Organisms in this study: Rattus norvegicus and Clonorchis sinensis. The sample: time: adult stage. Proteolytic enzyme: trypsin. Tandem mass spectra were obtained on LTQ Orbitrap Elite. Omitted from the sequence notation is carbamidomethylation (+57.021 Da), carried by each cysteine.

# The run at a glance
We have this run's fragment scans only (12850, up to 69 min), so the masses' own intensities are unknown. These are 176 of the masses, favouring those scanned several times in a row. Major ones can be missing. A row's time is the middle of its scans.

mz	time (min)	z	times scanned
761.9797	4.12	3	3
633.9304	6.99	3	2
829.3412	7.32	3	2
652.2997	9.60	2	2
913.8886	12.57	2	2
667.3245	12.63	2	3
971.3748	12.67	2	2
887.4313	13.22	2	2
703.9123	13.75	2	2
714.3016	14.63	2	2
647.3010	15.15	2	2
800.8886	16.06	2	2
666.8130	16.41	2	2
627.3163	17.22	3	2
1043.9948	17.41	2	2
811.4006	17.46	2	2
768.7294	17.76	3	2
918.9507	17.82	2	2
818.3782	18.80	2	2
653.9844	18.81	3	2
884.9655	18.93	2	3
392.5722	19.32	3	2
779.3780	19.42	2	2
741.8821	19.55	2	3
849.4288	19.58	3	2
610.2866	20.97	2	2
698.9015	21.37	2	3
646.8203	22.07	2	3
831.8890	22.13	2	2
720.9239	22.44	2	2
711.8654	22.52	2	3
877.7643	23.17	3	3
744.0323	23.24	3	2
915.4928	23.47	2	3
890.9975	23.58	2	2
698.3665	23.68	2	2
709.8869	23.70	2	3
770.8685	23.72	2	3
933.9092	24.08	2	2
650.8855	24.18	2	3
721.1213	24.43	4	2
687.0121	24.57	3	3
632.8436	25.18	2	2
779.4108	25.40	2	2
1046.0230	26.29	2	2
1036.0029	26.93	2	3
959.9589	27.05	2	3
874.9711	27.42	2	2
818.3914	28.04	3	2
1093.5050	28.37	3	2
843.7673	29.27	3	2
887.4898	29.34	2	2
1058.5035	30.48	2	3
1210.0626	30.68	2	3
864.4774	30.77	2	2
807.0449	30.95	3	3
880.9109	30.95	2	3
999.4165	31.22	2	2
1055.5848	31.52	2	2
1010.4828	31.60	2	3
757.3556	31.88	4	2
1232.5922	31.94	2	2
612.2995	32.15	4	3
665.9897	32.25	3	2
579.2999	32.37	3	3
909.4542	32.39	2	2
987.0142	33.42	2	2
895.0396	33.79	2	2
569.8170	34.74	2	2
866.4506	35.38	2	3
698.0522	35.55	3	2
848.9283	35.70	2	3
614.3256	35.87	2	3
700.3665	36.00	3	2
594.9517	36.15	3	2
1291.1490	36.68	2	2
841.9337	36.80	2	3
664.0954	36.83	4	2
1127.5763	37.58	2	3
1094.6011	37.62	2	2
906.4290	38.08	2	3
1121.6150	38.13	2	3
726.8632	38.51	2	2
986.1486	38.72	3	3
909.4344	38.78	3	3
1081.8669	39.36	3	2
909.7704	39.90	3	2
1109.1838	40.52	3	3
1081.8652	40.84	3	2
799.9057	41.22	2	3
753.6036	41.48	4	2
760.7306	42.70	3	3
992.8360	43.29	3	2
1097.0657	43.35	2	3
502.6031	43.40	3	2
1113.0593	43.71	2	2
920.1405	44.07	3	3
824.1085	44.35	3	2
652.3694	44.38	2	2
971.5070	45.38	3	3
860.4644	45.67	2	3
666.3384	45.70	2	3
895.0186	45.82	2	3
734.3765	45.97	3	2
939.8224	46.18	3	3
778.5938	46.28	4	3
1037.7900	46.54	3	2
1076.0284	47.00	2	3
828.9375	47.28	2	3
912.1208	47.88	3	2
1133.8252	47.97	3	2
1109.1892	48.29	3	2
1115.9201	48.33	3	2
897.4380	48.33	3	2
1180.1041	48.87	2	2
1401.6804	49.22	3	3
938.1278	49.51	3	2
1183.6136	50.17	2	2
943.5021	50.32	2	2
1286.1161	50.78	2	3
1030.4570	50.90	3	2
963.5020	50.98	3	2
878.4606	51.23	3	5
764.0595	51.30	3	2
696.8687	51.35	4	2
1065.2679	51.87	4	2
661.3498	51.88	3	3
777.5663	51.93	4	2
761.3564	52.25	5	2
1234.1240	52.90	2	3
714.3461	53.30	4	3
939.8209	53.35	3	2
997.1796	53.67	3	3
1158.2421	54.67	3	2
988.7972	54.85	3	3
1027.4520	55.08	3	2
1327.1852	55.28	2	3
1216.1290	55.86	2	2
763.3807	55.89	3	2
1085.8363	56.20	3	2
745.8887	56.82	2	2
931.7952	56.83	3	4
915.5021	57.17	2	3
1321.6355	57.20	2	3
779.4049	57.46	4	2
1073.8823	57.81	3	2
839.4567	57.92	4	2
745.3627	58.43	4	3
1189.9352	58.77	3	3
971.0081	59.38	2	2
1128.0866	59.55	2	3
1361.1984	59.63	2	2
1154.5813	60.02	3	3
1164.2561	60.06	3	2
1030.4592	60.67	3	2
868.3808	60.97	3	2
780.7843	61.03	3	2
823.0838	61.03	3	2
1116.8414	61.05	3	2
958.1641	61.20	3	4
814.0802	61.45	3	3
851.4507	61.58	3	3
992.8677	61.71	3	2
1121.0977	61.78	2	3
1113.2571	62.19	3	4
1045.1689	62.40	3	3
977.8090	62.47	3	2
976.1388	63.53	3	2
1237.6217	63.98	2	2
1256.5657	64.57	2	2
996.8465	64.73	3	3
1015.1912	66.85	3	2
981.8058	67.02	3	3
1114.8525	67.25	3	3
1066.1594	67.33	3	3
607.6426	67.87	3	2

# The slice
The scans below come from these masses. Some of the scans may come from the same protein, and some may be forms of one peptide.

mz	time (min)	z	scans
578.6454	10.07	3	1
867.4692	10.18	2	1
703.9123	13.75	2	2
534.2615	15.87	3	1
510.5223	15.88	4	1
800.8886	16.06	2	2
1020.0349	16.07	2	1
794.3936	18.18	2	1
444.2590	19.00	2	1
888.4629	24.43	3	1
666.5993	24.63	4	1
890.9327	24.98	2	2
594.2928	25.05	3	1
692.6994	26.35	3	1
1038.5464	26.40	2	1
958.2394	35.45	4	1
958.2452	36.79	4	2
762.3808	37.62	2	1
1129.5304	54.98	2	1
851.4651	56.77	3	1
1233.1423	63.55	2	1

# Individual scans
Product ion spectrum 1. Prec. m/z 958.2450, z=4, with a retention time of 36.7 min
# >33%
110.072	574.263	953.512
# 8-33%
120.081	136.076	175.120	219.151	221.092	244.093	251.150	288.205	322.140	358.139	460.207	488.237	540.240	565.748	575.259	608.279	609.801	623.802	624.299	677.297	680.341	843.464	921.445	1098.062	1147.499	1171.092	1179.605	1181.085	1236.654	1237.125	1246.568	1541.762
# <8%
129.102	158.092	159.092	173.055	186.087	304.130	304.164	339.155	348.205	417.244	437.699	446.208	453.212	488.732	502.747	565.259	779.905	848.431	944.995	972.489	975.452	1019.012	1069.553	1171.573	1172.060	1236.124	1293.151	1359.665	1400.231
Best candidate: GDANIHSSHLDVLIYGTMPLHTSELREPSIEEIR
Estimated confidence: 99%
Other candidates: none in contention
Source protein: Carnitine O-acetyltransferase mitochondrial (CSKR_100337, A0A419PDQ2)
Marked peaks: 110.072 imm. H, 136.076 imm. Y, 158.092 y1-NH3, 173.055 b2, 175.120 y1, 186.087 int AN, 221.092 int YG, 244.093 b3, 251.150 int IH, 288.205 y2, 304.130 int YGT-H2O, 322.140 int YGT, 339.155 b7-H2O^2, 348.205 int PLH, 358.139 b4, 417.244 y3, 453.212 b5-H2O, 460.207 b9^2, 565.259 b11-H2O^2, 565.748 b11-NH3^2, 574.263 b11^2, 608.279 b6, 623.802 b12^2, 624.299 b12^2 iso1, 677.297 b7-H2O, 680.341 b13^2, 779.905 y13^2, 843.464 y7, 848.431 y14^2, 944.995 y16-NH3^2, 953.512 y16^2, 972.489 y8, 1019.012 y17^2, 1069.553 y18^2, 1098.062 y19^2, 1147.499 b11, 1171.092 y20-NH3^2, 1179.605 y20^2, 1236.124 y21^2, 1246.568 b12, 1359.665 b13, 1541.762 y13-NH3

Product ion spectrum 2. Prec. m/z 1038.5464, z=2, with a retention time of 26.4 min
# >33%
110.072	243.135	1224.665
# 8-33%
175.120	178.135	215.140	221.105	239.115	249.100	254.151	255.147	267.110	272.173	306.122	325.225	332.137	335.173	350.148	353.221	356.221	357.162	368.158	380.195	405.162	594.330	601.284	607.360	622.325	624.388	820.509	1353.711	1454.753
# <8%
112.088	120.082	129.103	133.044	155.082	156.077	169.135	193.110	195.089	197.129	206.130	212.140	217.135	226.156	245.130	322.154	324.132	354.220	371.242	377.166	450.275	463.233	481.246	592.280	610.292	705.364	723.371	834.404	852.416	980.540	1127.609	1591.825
Best candidate: LELEHTEPFCPVPGVVPR
Estimated confidence: 99%
Other candidates: none in contention
Source protein: Carnitine O-acetyltransferase mitochondrial (CSKR_100337, A0A419PDQ2)
Marked peaks: 110.072 imm. H, 112.088 imm. R-NH3, 120.082 imm. F, 133.044 imm. C(cam), 155.082 int PG, 169.135 int PV-CO, 175.120 y1, 197.129 int PV, 215.140 a2, 217.135 int PF-CO, 221.105 int HT-H2O, 239.115 int HT, 243.135 b2, 245.130 int PF, 249.100 int EH-H2O, 254.151 int VPG, 255.147 y2-NH3, 267.110 int EH, 272.173 y2, 350.148 int EHT-H2O, 353.221 int VPGV, 354.220 y3-NH3, 356.221 b3, 357.162 int CPV, 368.158 int EHT, 371.242 y3, 380.195 int LEH, 405.162 int PFC, 450.275 int PVPGV, 481.246 int LEHT, 594.330 a5, 601.284 int PFCPV, 607.360 y6-NH3, 622.325 b5, 624.388 y6, 705.364 b6-H2O, 723.371 b6, 820.509 y8, 834.404 b7-H2O, 852.416 b7, 980.540 y9, 1127.609 y10, 1224.665 y11, 1353.711 y12, 1454.753 y13, 1591.825 y14

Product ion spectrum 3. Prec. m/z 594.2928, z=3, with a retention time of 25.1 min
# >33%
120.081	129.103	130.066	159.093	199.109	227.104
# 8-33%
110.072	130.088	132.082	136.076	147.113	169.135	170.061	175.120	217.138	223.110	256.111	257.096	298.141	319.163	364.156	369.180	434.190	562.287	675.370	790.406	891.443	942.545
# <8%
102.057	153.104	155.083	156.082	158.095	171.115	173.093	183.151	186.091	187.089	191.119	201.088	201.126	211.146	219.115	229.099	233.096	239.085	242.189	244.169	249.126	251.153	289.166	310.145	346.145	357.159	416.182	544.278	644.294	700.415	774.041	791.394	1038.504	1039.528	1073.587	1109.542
Best candidate: WSTPEAAFTDLKDGDK
Estimated confidence: 99%
Other candidates: none in contention
Source protein: Carnitine O-acetyltransferase mitochondrial (CSKR_100337, A0A419PDQ2)
Marked peaks: 102.057 imm. E, 120.081 imm. F, 129.103 y1-H2O, 130.088 y1-NH3, 147.113 y1, 159.093 imm. W, 256.111 b2-H2O, 298.141 int PEA, 319.163 y3, 357.159 b3-H2O, 369.180 int PEAA, 416.182 y4-H2O, 434.190 y4, 544.278 y5-H2O, 562.287 y5, 675.370 y6, 790.406 y7, 891.443 y8, 1038.504 y9, 1109.542 y10

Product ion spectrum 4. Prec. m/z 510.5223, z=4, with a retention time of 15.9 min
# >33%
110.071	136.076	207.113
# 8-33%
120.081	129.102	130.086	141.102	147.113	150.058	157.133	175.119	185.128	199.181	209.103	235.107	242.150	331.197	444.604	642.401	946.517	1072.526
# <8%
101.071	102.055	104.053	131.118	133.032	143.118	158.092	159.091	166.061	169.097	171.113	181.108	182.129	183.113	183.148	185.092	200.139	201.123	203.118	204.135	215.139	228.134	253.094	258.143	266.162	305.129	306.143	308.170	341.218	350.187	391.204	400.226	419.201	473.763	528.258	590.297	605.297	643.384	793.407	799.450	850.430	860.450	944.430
Best candidate: AYALIQVAHPDDREALEK
Estimated confidence: 90%
Other candidates: none in contention
Source protein: Carnitine O-acetyltransferase mitochondrial (CSKR_100337, A0A419PDQ2)
Marked peaks: 101.071 imm. Q, 102.055 imm. E, 110.071 imm. H, 129.102 y1-H2O, 130.086 y1-NH3, 136.076 imm. Y, 143.118 int VA-CO, 147.113 y1, 157.133 int AL-CO, 171.113 int VA, 181.108 int AH-CO, 185.128 int AL, 200.139 int QV-CO, 207.113 a2, 209.103 int AH, 228.134 int QV, 235.107 b2, 242.150 int IQ, 258.143 y2-H2O, 306.143 b3, 308.170 int VAH, 341.218 int IQV, 528.258 y9-NH3^2, 605.297 y10^2, 860.450 y7, 1072.526 y9

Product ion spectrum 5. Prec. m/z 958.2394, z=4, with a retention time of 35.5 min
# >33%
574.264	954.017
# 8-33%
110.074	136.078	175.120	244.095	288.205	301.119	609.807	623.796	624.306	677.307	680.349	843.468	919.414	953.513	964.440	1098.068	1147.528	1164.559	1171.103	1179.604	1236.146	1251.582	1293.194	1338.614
Same precursor as scan 1. Recurring here: that scan's b13^2, y1, y2, y7, y16^2, y19^2, y20^2 and y21^2.
Best candidate: GDANIHSSHLDVLIYGTMPLHTSELREPSIEEIR
Estimated confidence: 90%
Other candidates: none in contention
Source protein: Carnitine O-acetyltransferase mitochondrial (CSKR_100337, A0A419PDQ2)
Marked peaks: 110.074 imm. H, 136.078 imm. Y, 175.120 y1, 244.095 b3, 288.205 y2, 301.119 int DAN, 574.264 b11^2, 623.796 b12^2, 677.307 b7-H2O, 680.349 b13^2, 843.468 y7, 919.414 b9, 953.513 y16^2, 954.017 y16^2 iso1, 1098.068 y19^2, 1147.528 b11, 1171.103 y20-NH3^2, 1179.604 y20^2, 1236.146 y21^2

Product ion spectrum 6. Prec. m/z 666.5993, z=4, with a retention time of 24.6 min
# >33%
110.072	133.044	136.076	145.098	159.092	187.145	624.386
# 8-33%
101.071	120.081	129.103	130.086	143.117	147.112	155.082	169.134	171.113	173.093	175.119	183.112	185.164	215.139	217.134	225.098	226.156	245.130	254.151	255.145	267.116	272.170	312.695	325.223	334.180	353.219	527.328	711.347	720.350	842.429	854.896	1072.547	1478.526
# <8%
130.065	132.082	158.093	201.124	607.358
Relative to scan 2, the neutral mass is about 587.29 Da heavier. The peaks in common include that scan's y1, y2 and y6.
Best candidate: TATADKLELEHTEPFCPVPGVVPR
Estimated confidence: 90%
Other candidates: none in contention
Source protein: Carnitine O-acetyltransferase mitochondrial (CSKR_100337, A0A419PDQ2)
Marked peaks: 110.072 imm. H, 120.081 imm. F, 133.044 imm. C(cam), 145.098 a2, 155.082 b2-H2O, 158.093 y1-NH3, 173.093 b2, 175.119 y1, 217.134 int PF-CO, 245.130 int PF, 254.151 int VPG, 255.145 y2-NH3, 272.170 y2, 312.695 y6^2, 353.219 int VPGV, 527.328 y5, 607.358 y6-NH3, 624.386 y6, 711.347 b13-H2O^2, 720.350 b13^2, 842.429 b15^2, 1072.547 b10

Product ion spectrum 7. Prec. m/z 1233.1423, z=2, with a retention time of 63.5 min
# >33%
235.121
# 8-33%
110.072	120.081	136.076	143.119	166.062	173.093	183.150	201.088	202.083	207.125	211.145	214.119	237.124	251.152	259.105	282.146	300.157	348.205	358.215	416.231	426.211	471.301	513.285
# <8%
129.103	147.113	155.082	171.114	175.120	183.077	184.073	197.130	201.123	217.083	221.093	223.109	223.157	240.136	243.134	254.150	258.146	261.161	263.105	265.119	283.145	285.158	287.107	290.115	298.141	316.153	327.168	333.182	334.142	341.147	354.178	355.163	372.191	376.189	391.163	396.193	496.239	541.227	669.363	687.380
Best candidate: EAVNSGIADFYPIFLSEVPHLF
Estimated confidence: 40%
Other candidates: something unlisted, 60%
Source protein: Carnitine O-acetyltransferase mitochondrial (CSKR_100337, A0A419PDQ2), if the peptide is right
Marked peaks: 110.072 imm. H, 120.081 imm. F, 136.076 imm. Y, 173.093 a2, 183.077 b2-H2O, 201.088 b2, 240.136 int SGI-H2O, 258.146 int SGI, 259.105 int NSG, 261.161 y2-H2O, 282.146 b3-H2O, 285.158 int AVN, 300.157 b3, 334.142 int ADF, 348.205 int PHL, 358.215 int PIF, 372.191 int AVNS, 396.193 b4-H2O, 416.231 y3, 513.285 y4, 541.227 b6-NH3

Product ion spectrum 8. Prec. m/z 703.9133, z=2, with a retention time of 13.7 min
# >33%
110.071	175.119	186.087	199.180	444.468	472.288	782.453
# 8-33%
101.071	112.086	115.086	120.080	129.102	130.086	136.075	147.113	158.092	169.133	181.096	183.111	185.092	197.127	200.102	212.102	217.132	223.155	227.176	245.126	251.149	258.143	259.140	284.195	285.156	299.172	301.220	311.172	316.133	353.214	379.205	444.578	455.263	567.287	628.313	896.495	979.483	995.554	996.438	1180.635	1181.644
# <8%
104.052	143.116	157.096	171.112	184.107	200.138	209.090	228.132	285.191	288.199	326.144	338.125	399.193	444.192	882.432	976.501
Best candidate: IIGQVNPNVPVTR
Estimated confidence: 99%
Other candidates: none in contention
Source protein: Carnitine O-acetyltransferase mitochondrial (CSKR_100337, A0A419PDQ2)
Marked peaks: 101.071 imm. Q, 112.086 imm. R-NH3, 158.092 y1-NH3, 175.119 y1, 199.180 a2, 227.176 b2, 259.140 y2-NH3, 284.195 b3, 285.156 int GQV, 299.172 int IGQ, 311.172 int VNP, 326.144 int NPN, 455.263 y4-NH3, 472.288 y4, 782.453 y7, 896.495 y8, 995.554 y9, 1180.635 y11

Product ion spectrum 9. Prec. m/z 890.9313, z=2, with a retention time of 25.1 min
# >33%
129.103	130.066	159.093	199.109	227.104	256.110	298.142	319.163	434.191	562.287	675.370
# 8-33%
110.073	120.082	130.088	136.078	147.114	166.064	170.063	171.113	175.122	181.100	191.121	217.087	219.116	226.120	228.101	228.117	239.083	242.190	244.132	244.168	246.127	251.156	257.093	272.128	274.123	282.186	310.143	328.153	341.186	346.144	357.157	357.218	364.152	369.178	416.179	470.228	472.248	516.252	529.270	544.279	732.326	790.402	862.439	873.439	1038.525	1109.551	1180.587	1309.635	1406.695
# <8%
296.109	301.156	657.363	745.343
The same neutral mass as scan 3, at another charge and at about the same time. Recurring here: scan 3's y1, y3, y4, y5, y6, y7, y9 and y10.
Best candidate: WSTPEAAFTDLKDGDK
Estimated confidence: 99%
Other candidates: none in contention
Source protein: Carnitine O-acetyltransferase mitochondrial (CSKR_100337, A0A419PDQ2)
Marked peaks: 120.082 imm. F, 129.103 y1-H2O, 130.088 y1-NH3, 147.114 y1, 159.093 imm. W, 171.113 int TP-CO, 181.100 int TP-H2O, 191.121 int AF-CO, 199.109 int TP, 219.116 int AF, 227.104 int PE, 242.190 int LK, 244.132 y2-H2O, 246.127 a2, 256.110 b2-H2O, 272.128 int EAA, 274.123 b2, 298.142 int PEA, 301.156 y3-H2O, 310.143 int TPE-H2O, 319.163 y3, 328.153 int TPE, 346.144 int FTD-H2O, 357.157 b3-H2O, 357.218 int DLK, 364.152 int FTD, 369.178 int PEAA, 416.179 y4-H2O, 434.191 y4, 516.252 int PEAAF, 544.279 y5-H2O, 562.287 y5, 657.363 y6-H2O, 675.370 y6, 790.402 y7, 873.439 y8-H2O, 1038.525 y9, 1109.551 y10, 1180.587 y11, 1309.635 y12, 1406.695 y13

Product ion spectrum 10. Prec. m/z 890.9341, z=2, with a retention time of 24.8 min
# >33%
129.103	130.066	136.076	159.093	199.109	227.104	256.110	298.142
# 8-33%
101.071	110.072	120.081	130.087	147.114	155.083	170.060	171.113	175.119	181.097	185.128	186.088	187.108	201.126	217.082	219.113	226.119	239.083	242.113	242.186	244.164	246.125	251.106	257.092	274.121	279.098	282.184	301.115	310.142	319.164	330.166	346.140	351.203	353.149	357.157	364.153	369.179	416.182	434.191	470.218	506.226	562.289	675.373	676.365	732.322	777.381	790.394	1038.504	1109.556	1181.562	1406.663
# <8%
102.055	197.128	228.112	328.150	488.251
Same neutral mass as scan 3, in a different charge state and at about the same time. Shared peaks include scan 3's y1, y3, y4, y5, y6, y7 and y10.
Best candidate: WSTPEAAFTDLKDGDK
Estimated confidence: 99%
Other candidates: none in contention
Source protein: Carnitine O-acetyltransferase mitochondrial (CSKR_100337, A0A419PDQ2)
Marked peaks: 102.055 imm. E, 120.081 imm. F, 129.103 y1-H2O, 130.087 y1-NH3, 147.114 y1, 159.093 imm. W, 246.125 a2, 256.110 b2-H2O, 274.121 b2, 298.142 int PEA, 310.142 int TPE-H2O, 319.164 y3, 328.150 int TPE, 330.166 int TDL, 346.140 int FTD-H2O, 357.157 b3-H2O, 364.153 int FTD, 369.179 int PEAA, 416.182 y4-H2O, 434.191 y4, 562.289 y5, 675.373 y6, 790.394 y7, 1109.556 y10

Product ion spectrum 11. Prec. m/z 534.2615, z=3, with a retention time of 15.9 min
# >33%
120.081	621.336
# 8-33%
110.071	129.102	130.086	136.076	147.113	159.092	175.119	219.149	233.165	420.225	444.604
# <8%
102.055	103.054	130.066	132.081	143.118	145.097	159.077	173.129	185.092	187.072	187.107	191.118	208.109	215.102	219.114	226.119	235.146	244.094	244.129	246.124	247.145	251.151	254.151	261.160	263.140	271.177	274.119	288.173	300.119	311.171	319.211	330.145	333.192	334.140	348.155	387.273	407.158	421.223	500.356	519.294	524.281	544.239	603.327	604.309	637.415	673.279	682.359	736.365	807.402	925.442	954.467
Best candidate: FVDADKNEYVSWK
Estimated confidence: 99%
Other candidates: none in contention
Source protein: Rho GDP-dissociation inhibitor (CLF_112668, G7YWS1)
Marked peaks: 102.055 imm. E, 120.081 imm. F, 129.102 y1-H2O, 130.086 y1-NH3, 136.076 imm. Y, 147.113 y1, 159.077 int DA-CO, 159.092 imm. W, 187.072 int DA, 187.107 int VS, 215.102 int VD, 219.149 a2, 235.146 int YV-CO, 244.094 int NE, 244.129 int DK, 246.124 int SW-CO, 247.145 b2, 263.140 int YV, 274.119 int SW, 333.192 y2, 407.158 int NEY, 420.225 y3, 519.294 y4, 682.359 y5, 925.442 y7

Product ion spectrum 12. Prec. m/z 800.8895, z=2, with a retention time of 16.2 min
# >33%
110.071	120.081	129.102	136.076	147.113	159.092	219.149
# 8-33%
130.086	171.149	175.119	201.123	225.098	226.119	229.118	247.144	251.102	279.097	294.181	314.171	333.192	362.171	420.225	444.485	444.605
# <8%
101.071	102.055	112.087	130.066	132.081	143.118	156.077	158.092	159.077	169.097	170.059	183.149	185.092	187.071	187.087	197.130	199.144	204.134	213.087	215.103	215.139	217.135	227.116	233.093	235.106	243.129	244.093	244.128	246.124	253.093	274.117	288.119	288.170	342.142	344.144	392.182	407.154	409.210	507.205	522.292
The same neutral mass as scan 11, in a different charge state and at about the same time. The peaks in common include scan 11's b2, y1, y2 and y3.
Best candidate: FVDADKNEYVSWK
Estimated confidence: 90%
Other candidates: none in contention
Source protein: Rho GDP-dissociation inhibitor (CLF_112668, G7YWS1)
Marked peaks: 102.055 imm. E, 120.081 imm. F, 129.102 y1-H2O, 130.086 y1-NH3, 136.076 imm. Y, 147.113 y1, 159.077 int DA-CO, 159.092 imm. W, 187.071 int DA, 215.103 int VD, 219.149 a2, 244.093 int NE, 244.128 int DK, 246.124 int SW-CO, 247.144 b2, 274.117 int SW, 333.192 y2, 362.171 b3, 392.182 int EYV, 407.154 int NEY, 420.225 y3

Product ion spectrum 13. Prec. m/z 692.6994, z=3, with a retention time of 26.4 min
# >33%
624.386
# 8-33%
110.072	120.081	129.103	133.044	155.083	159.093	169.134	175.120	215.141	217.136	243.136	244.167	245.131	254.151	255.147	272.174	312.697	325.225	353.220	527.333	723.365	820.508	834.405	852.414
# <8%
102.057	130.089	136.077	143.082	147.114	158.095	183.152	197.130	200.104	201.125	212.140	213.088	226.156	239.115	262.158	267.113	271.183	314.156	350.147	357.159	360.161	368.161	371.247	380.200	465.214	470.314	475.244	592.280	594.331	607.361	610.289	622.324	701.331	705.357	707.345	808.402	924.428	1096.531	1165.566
Same neutral mass as scan 2, at another charge and at about the same time. Recurring here: scan 2's b2, b5, b6, b7, y1, y2, y6 and y8.
Best candidate: LELEHTEPFCPVPGVVPR
Estimated confidence: 99%
Other candidates: none in contention
Source protein: Carnitine O-acetyltransferase mitochondrial (CSKR_100337, A0A419PDQ2)
Marked peaks: 102.057 imm. E, 110.072 imm. H, 120.081 imm. F, 133.044 imm. C(cam), 155.083 int PG, 158.095 y1-NH3, 169.134 int PV-CO, 175.120 y1, 197.130 int PV, 215.141 a2, 217.136 int PF-CO, 239.115 int HT, 243.136 b2, 245.131 int PF, 254.151 int VPG, 255.147 y2-NH3, 272.174 y2, 312.697 y6^2, 350.147 int EHT-H2O, 353.220 int VPGV, 357.159 int CPV, 368.161 int EHT, 465.214 int HTEP, 470.314 y4, 527.333 y5, 594.331 a5, 607.361 y6-NH3, 622.324 b5, 624.386 y6, 705.357 b6-H2O, 723.365 b6, 820.508 y8, 834.405 b7-H2O, 852.414 b7, 1096.531 b9

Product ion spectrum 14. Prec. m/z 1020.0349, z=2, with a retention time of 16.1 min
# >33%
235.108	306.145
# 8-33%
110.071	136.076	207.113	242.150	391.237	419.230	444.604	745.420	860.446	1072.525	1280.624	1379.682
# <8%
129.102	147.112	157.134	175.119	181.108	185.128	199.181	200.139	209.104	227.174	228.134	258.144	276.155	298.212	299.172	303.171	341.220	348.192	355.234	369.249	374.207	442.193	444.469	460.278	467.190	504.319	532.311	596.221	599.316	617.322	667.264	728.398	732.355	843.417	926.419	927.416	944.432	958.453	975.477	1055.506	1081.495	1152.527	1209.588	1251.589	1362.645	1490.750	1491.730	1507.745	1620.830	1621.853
The same neutral mass as scan 4, at another charge and at about the same time. Shared peaks include that scan's b2, b3, y1, y7 and y9.
Best candidate: AYALIQVAHPDDREALEK
Estimated confidence: 99%
Other candidates: none in contention
Source protein: Carnitine O-acetyltransferase mitochondrial (CSKR_100337, A0A419PDQ2)
Marked peaks: 110.071 imm. H, 129.102 y1-H2O, 136.076 imm. Y, 147.112 y1, 157.134 int AL-CO, 181.108 int AH-CO, 185.128 int AL, 199.181 int LI-CO, 200.139 int QV-CO, 207.113 a2, 209.104 int AH, 227.174 int LI, 228.134 int QV, 235.108 b2, 242.150 int IQ, 258.144 y2-H2O, 276.155 y2, 298.212 int ALI, 299.172 int QVA, 306.145 b3, 341.220 int IQV, 348.192 int YAL, 355.234 int LIQ, 391.237 a4, 419.230 b4, 460.278 y4, 504.319 a5, 532.311 b5, 728.398 y6-NH3, 745.420 y6, 843.417 y7-NH3, 860.446 y7, 958.453 y8-NH3, 975.477 y8, 1055.506 y9-NH3, 1072.525 y9, 1209.588 y10, 1280.624 y11, 1379.682 y12, 1507.745 y13, 1620.830 y14

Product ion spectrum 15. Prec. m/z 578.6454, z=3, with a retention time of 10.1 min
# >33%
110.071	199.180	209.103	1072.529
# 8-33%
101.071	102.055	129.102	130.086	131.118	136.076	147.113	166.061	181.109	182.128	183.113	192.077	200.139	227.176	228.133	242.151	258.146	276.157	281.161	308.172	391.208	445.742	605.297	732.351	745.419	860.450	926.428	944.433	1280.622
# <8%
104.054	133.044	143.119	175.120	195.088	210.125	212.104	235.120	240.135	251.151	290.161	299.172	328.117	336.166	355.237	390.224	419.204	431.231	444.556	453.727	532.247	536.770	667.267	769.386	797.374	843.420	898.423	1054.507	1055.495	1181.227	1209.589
Against scan 14, this peptide measures about 305.14 Da lighter. Shared peaks include scan 14's y1, y2, y6, y7, y9, y10 and y11. Shifted by that mass: that scan's b5 to 227.176 (b2 here).
Best candidate: LIQVAHPDDREALEK
Estimated confidence: 99%
Other candidates: none in contention
Source protein: Carnitine O-acetyltransferase mitochondrial (CSKR_100337, A0A419PDQ2)
Marked peaks: 101.071 imm. Q, 102.055 imm. E, 110.071 imm. H, 129.102 y1-H2O, 130.086 y1-NH3, 147.113 y1, 181.109 int AH-CO, 199.180 a2, 200.139 int QV-CO, 209.103 int AH, 227.176 b2, 228.133 int QV, 235.120 int HP, 242.151 int IQ, 258.146 y2-H2O, 276.157 y2, 299.172 int QVA, 308.172 int VAH, 328.117 int PDD, 355.237 b3, 536.770 y9^2, 605.297 y10^2, 745.419 y6, 843.420 y7-NH3, 860.450 y7, 1054.507 y9-H2O, 1055.495 y9-NH3, 1072.529 y9, 1209.589 y10, 1280.622 y11

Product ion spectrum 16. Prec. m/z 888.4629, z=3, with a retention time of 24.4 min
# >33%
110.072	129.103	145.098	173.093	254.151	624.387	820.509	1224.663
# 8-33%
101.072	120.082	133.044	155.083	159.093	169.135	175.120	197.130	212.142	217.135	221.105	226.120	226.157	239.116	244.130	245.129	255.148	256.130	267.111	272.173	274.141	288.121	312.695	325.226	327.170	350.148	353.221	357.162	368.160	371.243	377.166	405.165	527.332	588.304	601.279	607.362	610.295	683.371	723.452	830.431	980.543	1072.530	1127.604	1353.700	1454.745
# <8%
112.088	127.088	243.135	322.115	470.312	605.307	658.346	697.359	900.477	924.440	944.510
Same neutral mass as scan 6, in a different charge state and at about the same time. Recurring here: that scan's b2, y1, y2, y5, y6 and y6^2.
Best candidate: TATADKLELEHTEPFCPVPGVVPR
Estimated confidence: 99%
Other candidates: none in contention
Source protein: Carnitine O-acetyltransferase mitochondrial (CSKR_100337, A0A419PDQ2)
Marked peaks: 110.072 imm. H, 112.088 imm. R-NH3, 120.082 imm. F, 133.044 imm. C(cam), 145.098 a2, 155.083 b2-H2O, 169.135 int PV-CO, 173.093 b2, 175.120 y1, 197.130 int PV, 217.135 int PF-CO, 221.105 int HT-H2O, 239.116 int HT, 243.135 int LE, 244.130 int DK, 245.129 int PF, 254.151 int VPG, 255.148 y2-NH3, 256.130 b3-H2O, 267.111 int EH, 272.173 y2, 274.141 b3, 288.121 int TAD, 312.695 y6^2, 327.170 b4-H2O, 350.148 int EHT-H2O, 353.221 int VPGV, 357.162 int CPV, 368.160 int EHT, 371.243 y3, 470.312 y4, 527.332 y5, 588.304 b6, 601.279 int PFCPV, 605.307 b11^2, 607.362 y6-NH3, 624.387 y6, 683.371 b7-H2O, 723.452 y7, 820.509 y8, 830.431 b8, 980.543 y9, 1127.604 y10, 1224.663 y11, 1353.700 y12, 1454.745 y13

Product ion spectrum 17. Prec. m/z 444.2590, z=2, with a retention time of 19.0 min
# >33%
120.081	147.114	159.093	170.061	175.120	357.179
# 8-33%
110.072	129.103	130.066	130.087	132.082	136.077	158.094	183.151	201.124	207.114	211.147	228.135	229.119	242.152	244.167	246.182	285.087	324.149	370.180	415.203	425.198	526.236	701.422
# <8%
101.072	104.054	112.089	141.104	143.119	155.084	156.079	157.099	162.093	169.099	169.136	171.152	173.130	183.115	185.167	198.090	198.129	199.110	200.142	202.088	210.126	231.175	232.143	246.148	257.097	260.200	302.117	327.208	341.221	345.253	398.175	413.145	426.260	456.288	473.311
Best candidate: WDIQVVK
Estimated confidence: 95%
Other candidates: none in contention
Source protein: Rho GDP-dissociation inhibitor (CLF_112668, G7YWS1)
Marked peaks: 101.072 imm. Q, 129.103 y1-H2O, 130.087 y1-NH3, 147.114 y1, 159.093 imm. W, 246.182 y2, 302.117 b2, 341.221 int IQV, 345.253 y3, 357.179 int DIQ, 415.203 b3, 456.288 y4-NH3, 473.311 y4, 526.236 b4-NH3, 701.422 y6

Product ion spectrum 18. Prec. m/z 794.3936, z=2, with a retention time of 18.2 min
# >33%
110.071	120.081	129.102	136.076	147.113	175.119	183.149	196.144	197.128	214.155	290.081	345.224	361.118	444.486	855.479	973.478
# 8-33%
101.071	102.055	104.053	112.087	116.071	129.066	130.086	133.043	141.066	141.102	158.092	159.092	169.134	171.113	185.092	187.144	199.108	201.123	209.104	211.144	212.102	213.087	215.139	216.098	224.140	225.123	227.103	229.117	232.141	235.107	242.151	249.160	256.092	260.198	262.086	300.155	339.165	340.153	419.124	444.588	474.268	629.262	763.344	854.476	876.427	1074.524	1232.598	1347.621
Best candidate: no peptide assigned

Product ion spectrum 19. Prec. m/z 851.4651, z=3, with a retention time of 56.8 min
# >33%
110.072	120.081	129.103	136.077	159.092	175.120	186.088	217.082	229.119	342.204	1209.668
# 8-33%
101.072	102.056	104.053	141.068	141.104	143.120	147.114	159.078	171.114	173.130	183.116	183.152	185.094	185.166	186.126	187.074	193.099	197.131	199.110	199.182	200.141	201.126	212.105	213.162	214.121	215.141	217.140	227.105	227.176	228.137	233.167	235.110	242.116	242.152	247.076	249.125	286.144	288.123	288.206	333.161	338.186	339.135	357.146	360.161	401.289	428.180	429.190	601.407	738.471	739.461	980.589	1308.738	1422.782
Best candidate: GTTDAVLLDMINVNDELHTVLLR
Estimated confidence: 90%
Other candidates: none in contention
Source protein: E3 ubiquitin-protein ligase tom1 (CSKR_112823, A0A8T1M1X8)
Marked peaks: 102.056 imm. E, 104.053 imm. M, 110.072 imm. H, 141.068 b2-H2O, 159.078 b2, 175.120 y1, 242.116 b3-H2O, 286.144 int DAV, 288.123 int TDA, 288.206 y2, 338.186 int HTV, 342.204 int LLD, 357.146 b4-H2O, 360.161 int LDM, 401.289 y3, 428.180 b5-H2O, 601.407 y5, 738.471 y6, 980.589 y8, 1209.668 y10, 1308.738 y11, 1422.782 y12

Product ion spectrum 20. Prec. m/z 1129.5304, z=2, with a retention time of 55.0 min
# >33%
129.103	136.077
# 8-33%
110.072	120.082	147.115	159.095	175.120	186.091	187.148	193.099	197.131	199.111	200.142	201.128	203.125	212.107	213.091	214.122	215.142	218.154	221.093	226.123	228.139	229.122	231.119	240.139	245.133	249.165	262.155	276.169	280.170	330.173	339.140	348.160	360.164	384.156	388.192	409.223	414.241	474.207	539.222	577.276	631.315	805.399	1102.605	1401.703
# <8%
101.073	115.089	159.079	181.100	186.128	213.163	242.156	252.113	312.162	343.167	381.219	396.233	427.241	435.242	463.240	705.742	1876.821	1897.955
Best candidate: not identified

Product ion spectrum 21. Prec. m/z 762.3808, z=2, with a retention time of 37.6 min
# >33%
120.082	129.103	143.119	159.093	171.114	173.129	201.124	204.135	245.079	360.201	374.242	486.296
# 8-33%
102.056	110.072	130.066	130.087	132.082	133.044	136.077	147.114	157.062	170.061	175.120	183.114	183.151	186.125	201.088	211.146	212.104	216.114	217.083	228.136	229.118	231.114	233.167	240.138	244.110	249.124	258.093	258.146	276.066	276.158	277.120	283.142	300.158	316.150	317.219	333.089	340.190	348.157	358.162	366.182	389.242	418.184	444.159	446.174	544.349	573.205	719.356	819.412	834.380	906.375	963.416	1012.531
Best candidate: ISLDEFCDGLGLGK
Estimated confidence: 99%
Other candidates: none in contention
Source protein: Tegument antigen (CLF_111760, G7YVB2)
Marked peaks: 102.056 imm. E, 120.082 imm. F, 129.103 y1-H2O, 130.087 y1-NH3, 133.044 imm. C(cam), 147.114 y1, 173.129 a2, 183.114 b2-H2O, 186.125 y2-H2O, 201.124 b2, 204.135 y2, 228.136 int GLG, 316.150 int SLD, 317.219 y3, 333.089 int CDG, 358.162 int LDE, 374.242 y4, 446.174 int CDGL, 544.349 y6, 819.412 y8

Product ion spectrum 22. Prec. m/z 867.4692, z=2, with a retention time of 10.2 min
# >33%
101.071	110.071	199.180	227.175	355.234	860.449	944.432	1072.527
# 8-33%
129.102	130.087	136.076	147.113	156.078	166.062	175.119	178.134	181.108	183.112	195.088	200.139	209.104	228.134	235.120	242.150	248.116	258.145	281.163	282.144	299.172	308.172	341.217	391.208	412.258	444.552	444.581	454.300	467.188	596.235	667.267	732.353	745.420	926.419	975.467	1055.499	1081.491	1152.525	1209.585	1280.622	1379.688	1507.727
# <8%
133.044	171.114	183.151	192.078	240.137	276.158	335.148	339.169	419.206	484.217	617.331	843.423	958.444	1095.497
The same neutral mass as scan 15, at another charge and at about the same time. Shared peaks include scan 15's b3, y1, y2, y6, y7, y9, y10 and y11.
Best candidate: LIQVAHPDDREALEK
Estimated confidence: 99%
Other candidates: none in contention
Source protein: Carnitine O-acetyltransferase mitochondrial (CSKR_100337, A0A419PDQ2)
Marked peaks: 101.071 imm. Q, 110.071 imm. H, 129.102 y1-H2O, 130.087 y1-NH3, 147.113 y1, 171.114 int VA, 181.108 int AH-CO, 199.180 a2, 200.139 int QV-CO, 209.104 int AH, 227.175 b2, 228.134 int QV, 235.120 int HP, 242.150 int IQ, 258.145 y2-H2O, 276.158 y2, 299.172 int QVA, 308.172 int VAH, 341.217 int IQV, 355.234 b3, 412.258 int IQVA, 454.300 b4, 484.217 int PDDR, 745.420 y6, 843.423 y7-NH3, 860.449 y7, 958.444 y8-NH3, 975.467 y8, 1055.499 y9-NH3, 1072.527 y9, 1209.585 y10, 1280.622 y11, 1379.688 y12

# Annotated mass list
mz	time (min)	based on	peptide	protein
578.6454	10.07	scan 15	LIQVAHPDDREALEK	Carnitine O-acetyltransferase mitochondrial (A0A419PDQ2)
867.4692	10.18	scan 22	LIQVAHPDDREALEK	Carnitine O-acetyltransferase mitochondrial (A0A419PDQ2)
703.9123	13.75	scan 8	IIGQVNPNVPVTR	Carnitine O-acetyltransferase mitochondrial (A0A419PDQ2)
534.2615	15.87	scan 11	FVDADKNEYVSWK	Rho GDP-dissociation inhibitor (G7YWS1)
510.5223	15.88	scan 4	AYALIQVAHPDDREALEK	Carnitine O-acetyltransferase mitochondrial (A0A419PDQ2)
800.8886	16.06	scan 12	FVDADKNEYVSWK	Rho GDP-dissociation inhibitor (G7YWS1)
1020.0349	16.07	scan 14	AYALIQVAHPDDREALEK	Carnitine O-acetyltransferase mitochondrial (A0A419PDQ2)
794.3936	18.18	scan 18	not assigned	-
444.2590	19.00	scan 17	WDIQVVK	Rho GDP-dissociation inhibitor (G7YWS1)
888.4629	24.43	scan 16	TATADKLELEHTEPFCPVPGVVPR	Carnitine O-acetyltransferase mitochondrial (A0A419PDQ2)
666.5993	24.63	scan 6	TATADKLELEHTEPFCPVPGVVPR	Carnitine O-acetyltransferase mitochondrial (A0A419PDQ2)
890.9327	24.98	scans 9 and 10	WSTPEAAFTDLKDGDK	Carnitine O-acetyltransferase mitochondrial (A0A419PDQ2)
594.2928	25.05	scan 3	WSTPEAAFTDLKDGDK	Carnitine O-acetyltransferase mitochondrial (A0A419PDQ2)
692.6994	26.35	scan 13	LELEHTEPFCPVPGVVPR	Carnitine O-acetyltransferase mitochondrial (A0A419PDQ2)
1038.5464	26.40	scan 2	LELEHTEPFCPVPGVVPR	Carnitine O-acetyltransferase mitochondrial (A0A419PDQ2)
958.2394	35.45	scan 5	GDANIHSSHLDVLIYGTMPLHTSELREPSIEEIR	Carnitine O-acetyltransferase mitochondrial (A0A419PDQ2)
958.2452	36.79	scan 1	GDANIHSSHLDVLIYGTMPLHTSELREPSIEEIR	Carnitine O-acetyltransferase mitochondrial (A0A419PDQ2)
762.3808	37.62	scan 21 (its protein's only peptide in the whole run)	ISLDEFCDGLGLGK	Tegument antigen (G7YVB2) (rests on one peptide)
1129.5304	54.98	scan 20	not assigned	-
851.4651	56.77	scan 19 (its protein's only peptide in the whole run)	GTTDAVLLDMINVNDELHTVLLR	E3 ubiquitin-protein ligase tom1 (A0A8T1M1X8) (rests on one peptide)
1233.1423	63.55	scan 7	EAVNSGIADFYPIFLSEVPHLF (only a guess)	Carnitine O-acetyltransferase mitochondrial (A0A419PDQ2), if the peptide is right

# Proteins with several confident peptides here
- Scans 1, 2, 3, 4, 5, 6, 8, 9, 10, 13, 14, 15, 16 and 22: 7 peptides of Carnitine O-acetyltransferase mitochondrial (CSKR_100337, A0A419PDQ2). These scans cover residues 25-64, 191-237 and 448-465 of its 478 residues. Scan 7 may belong here too.
- Scans 11, 12 and 17: 2 peptides of Rho GDP-dissociation inhibitor (CLF_112668, G7YWS1). These scans cover residues 454-473 of its 476 residues.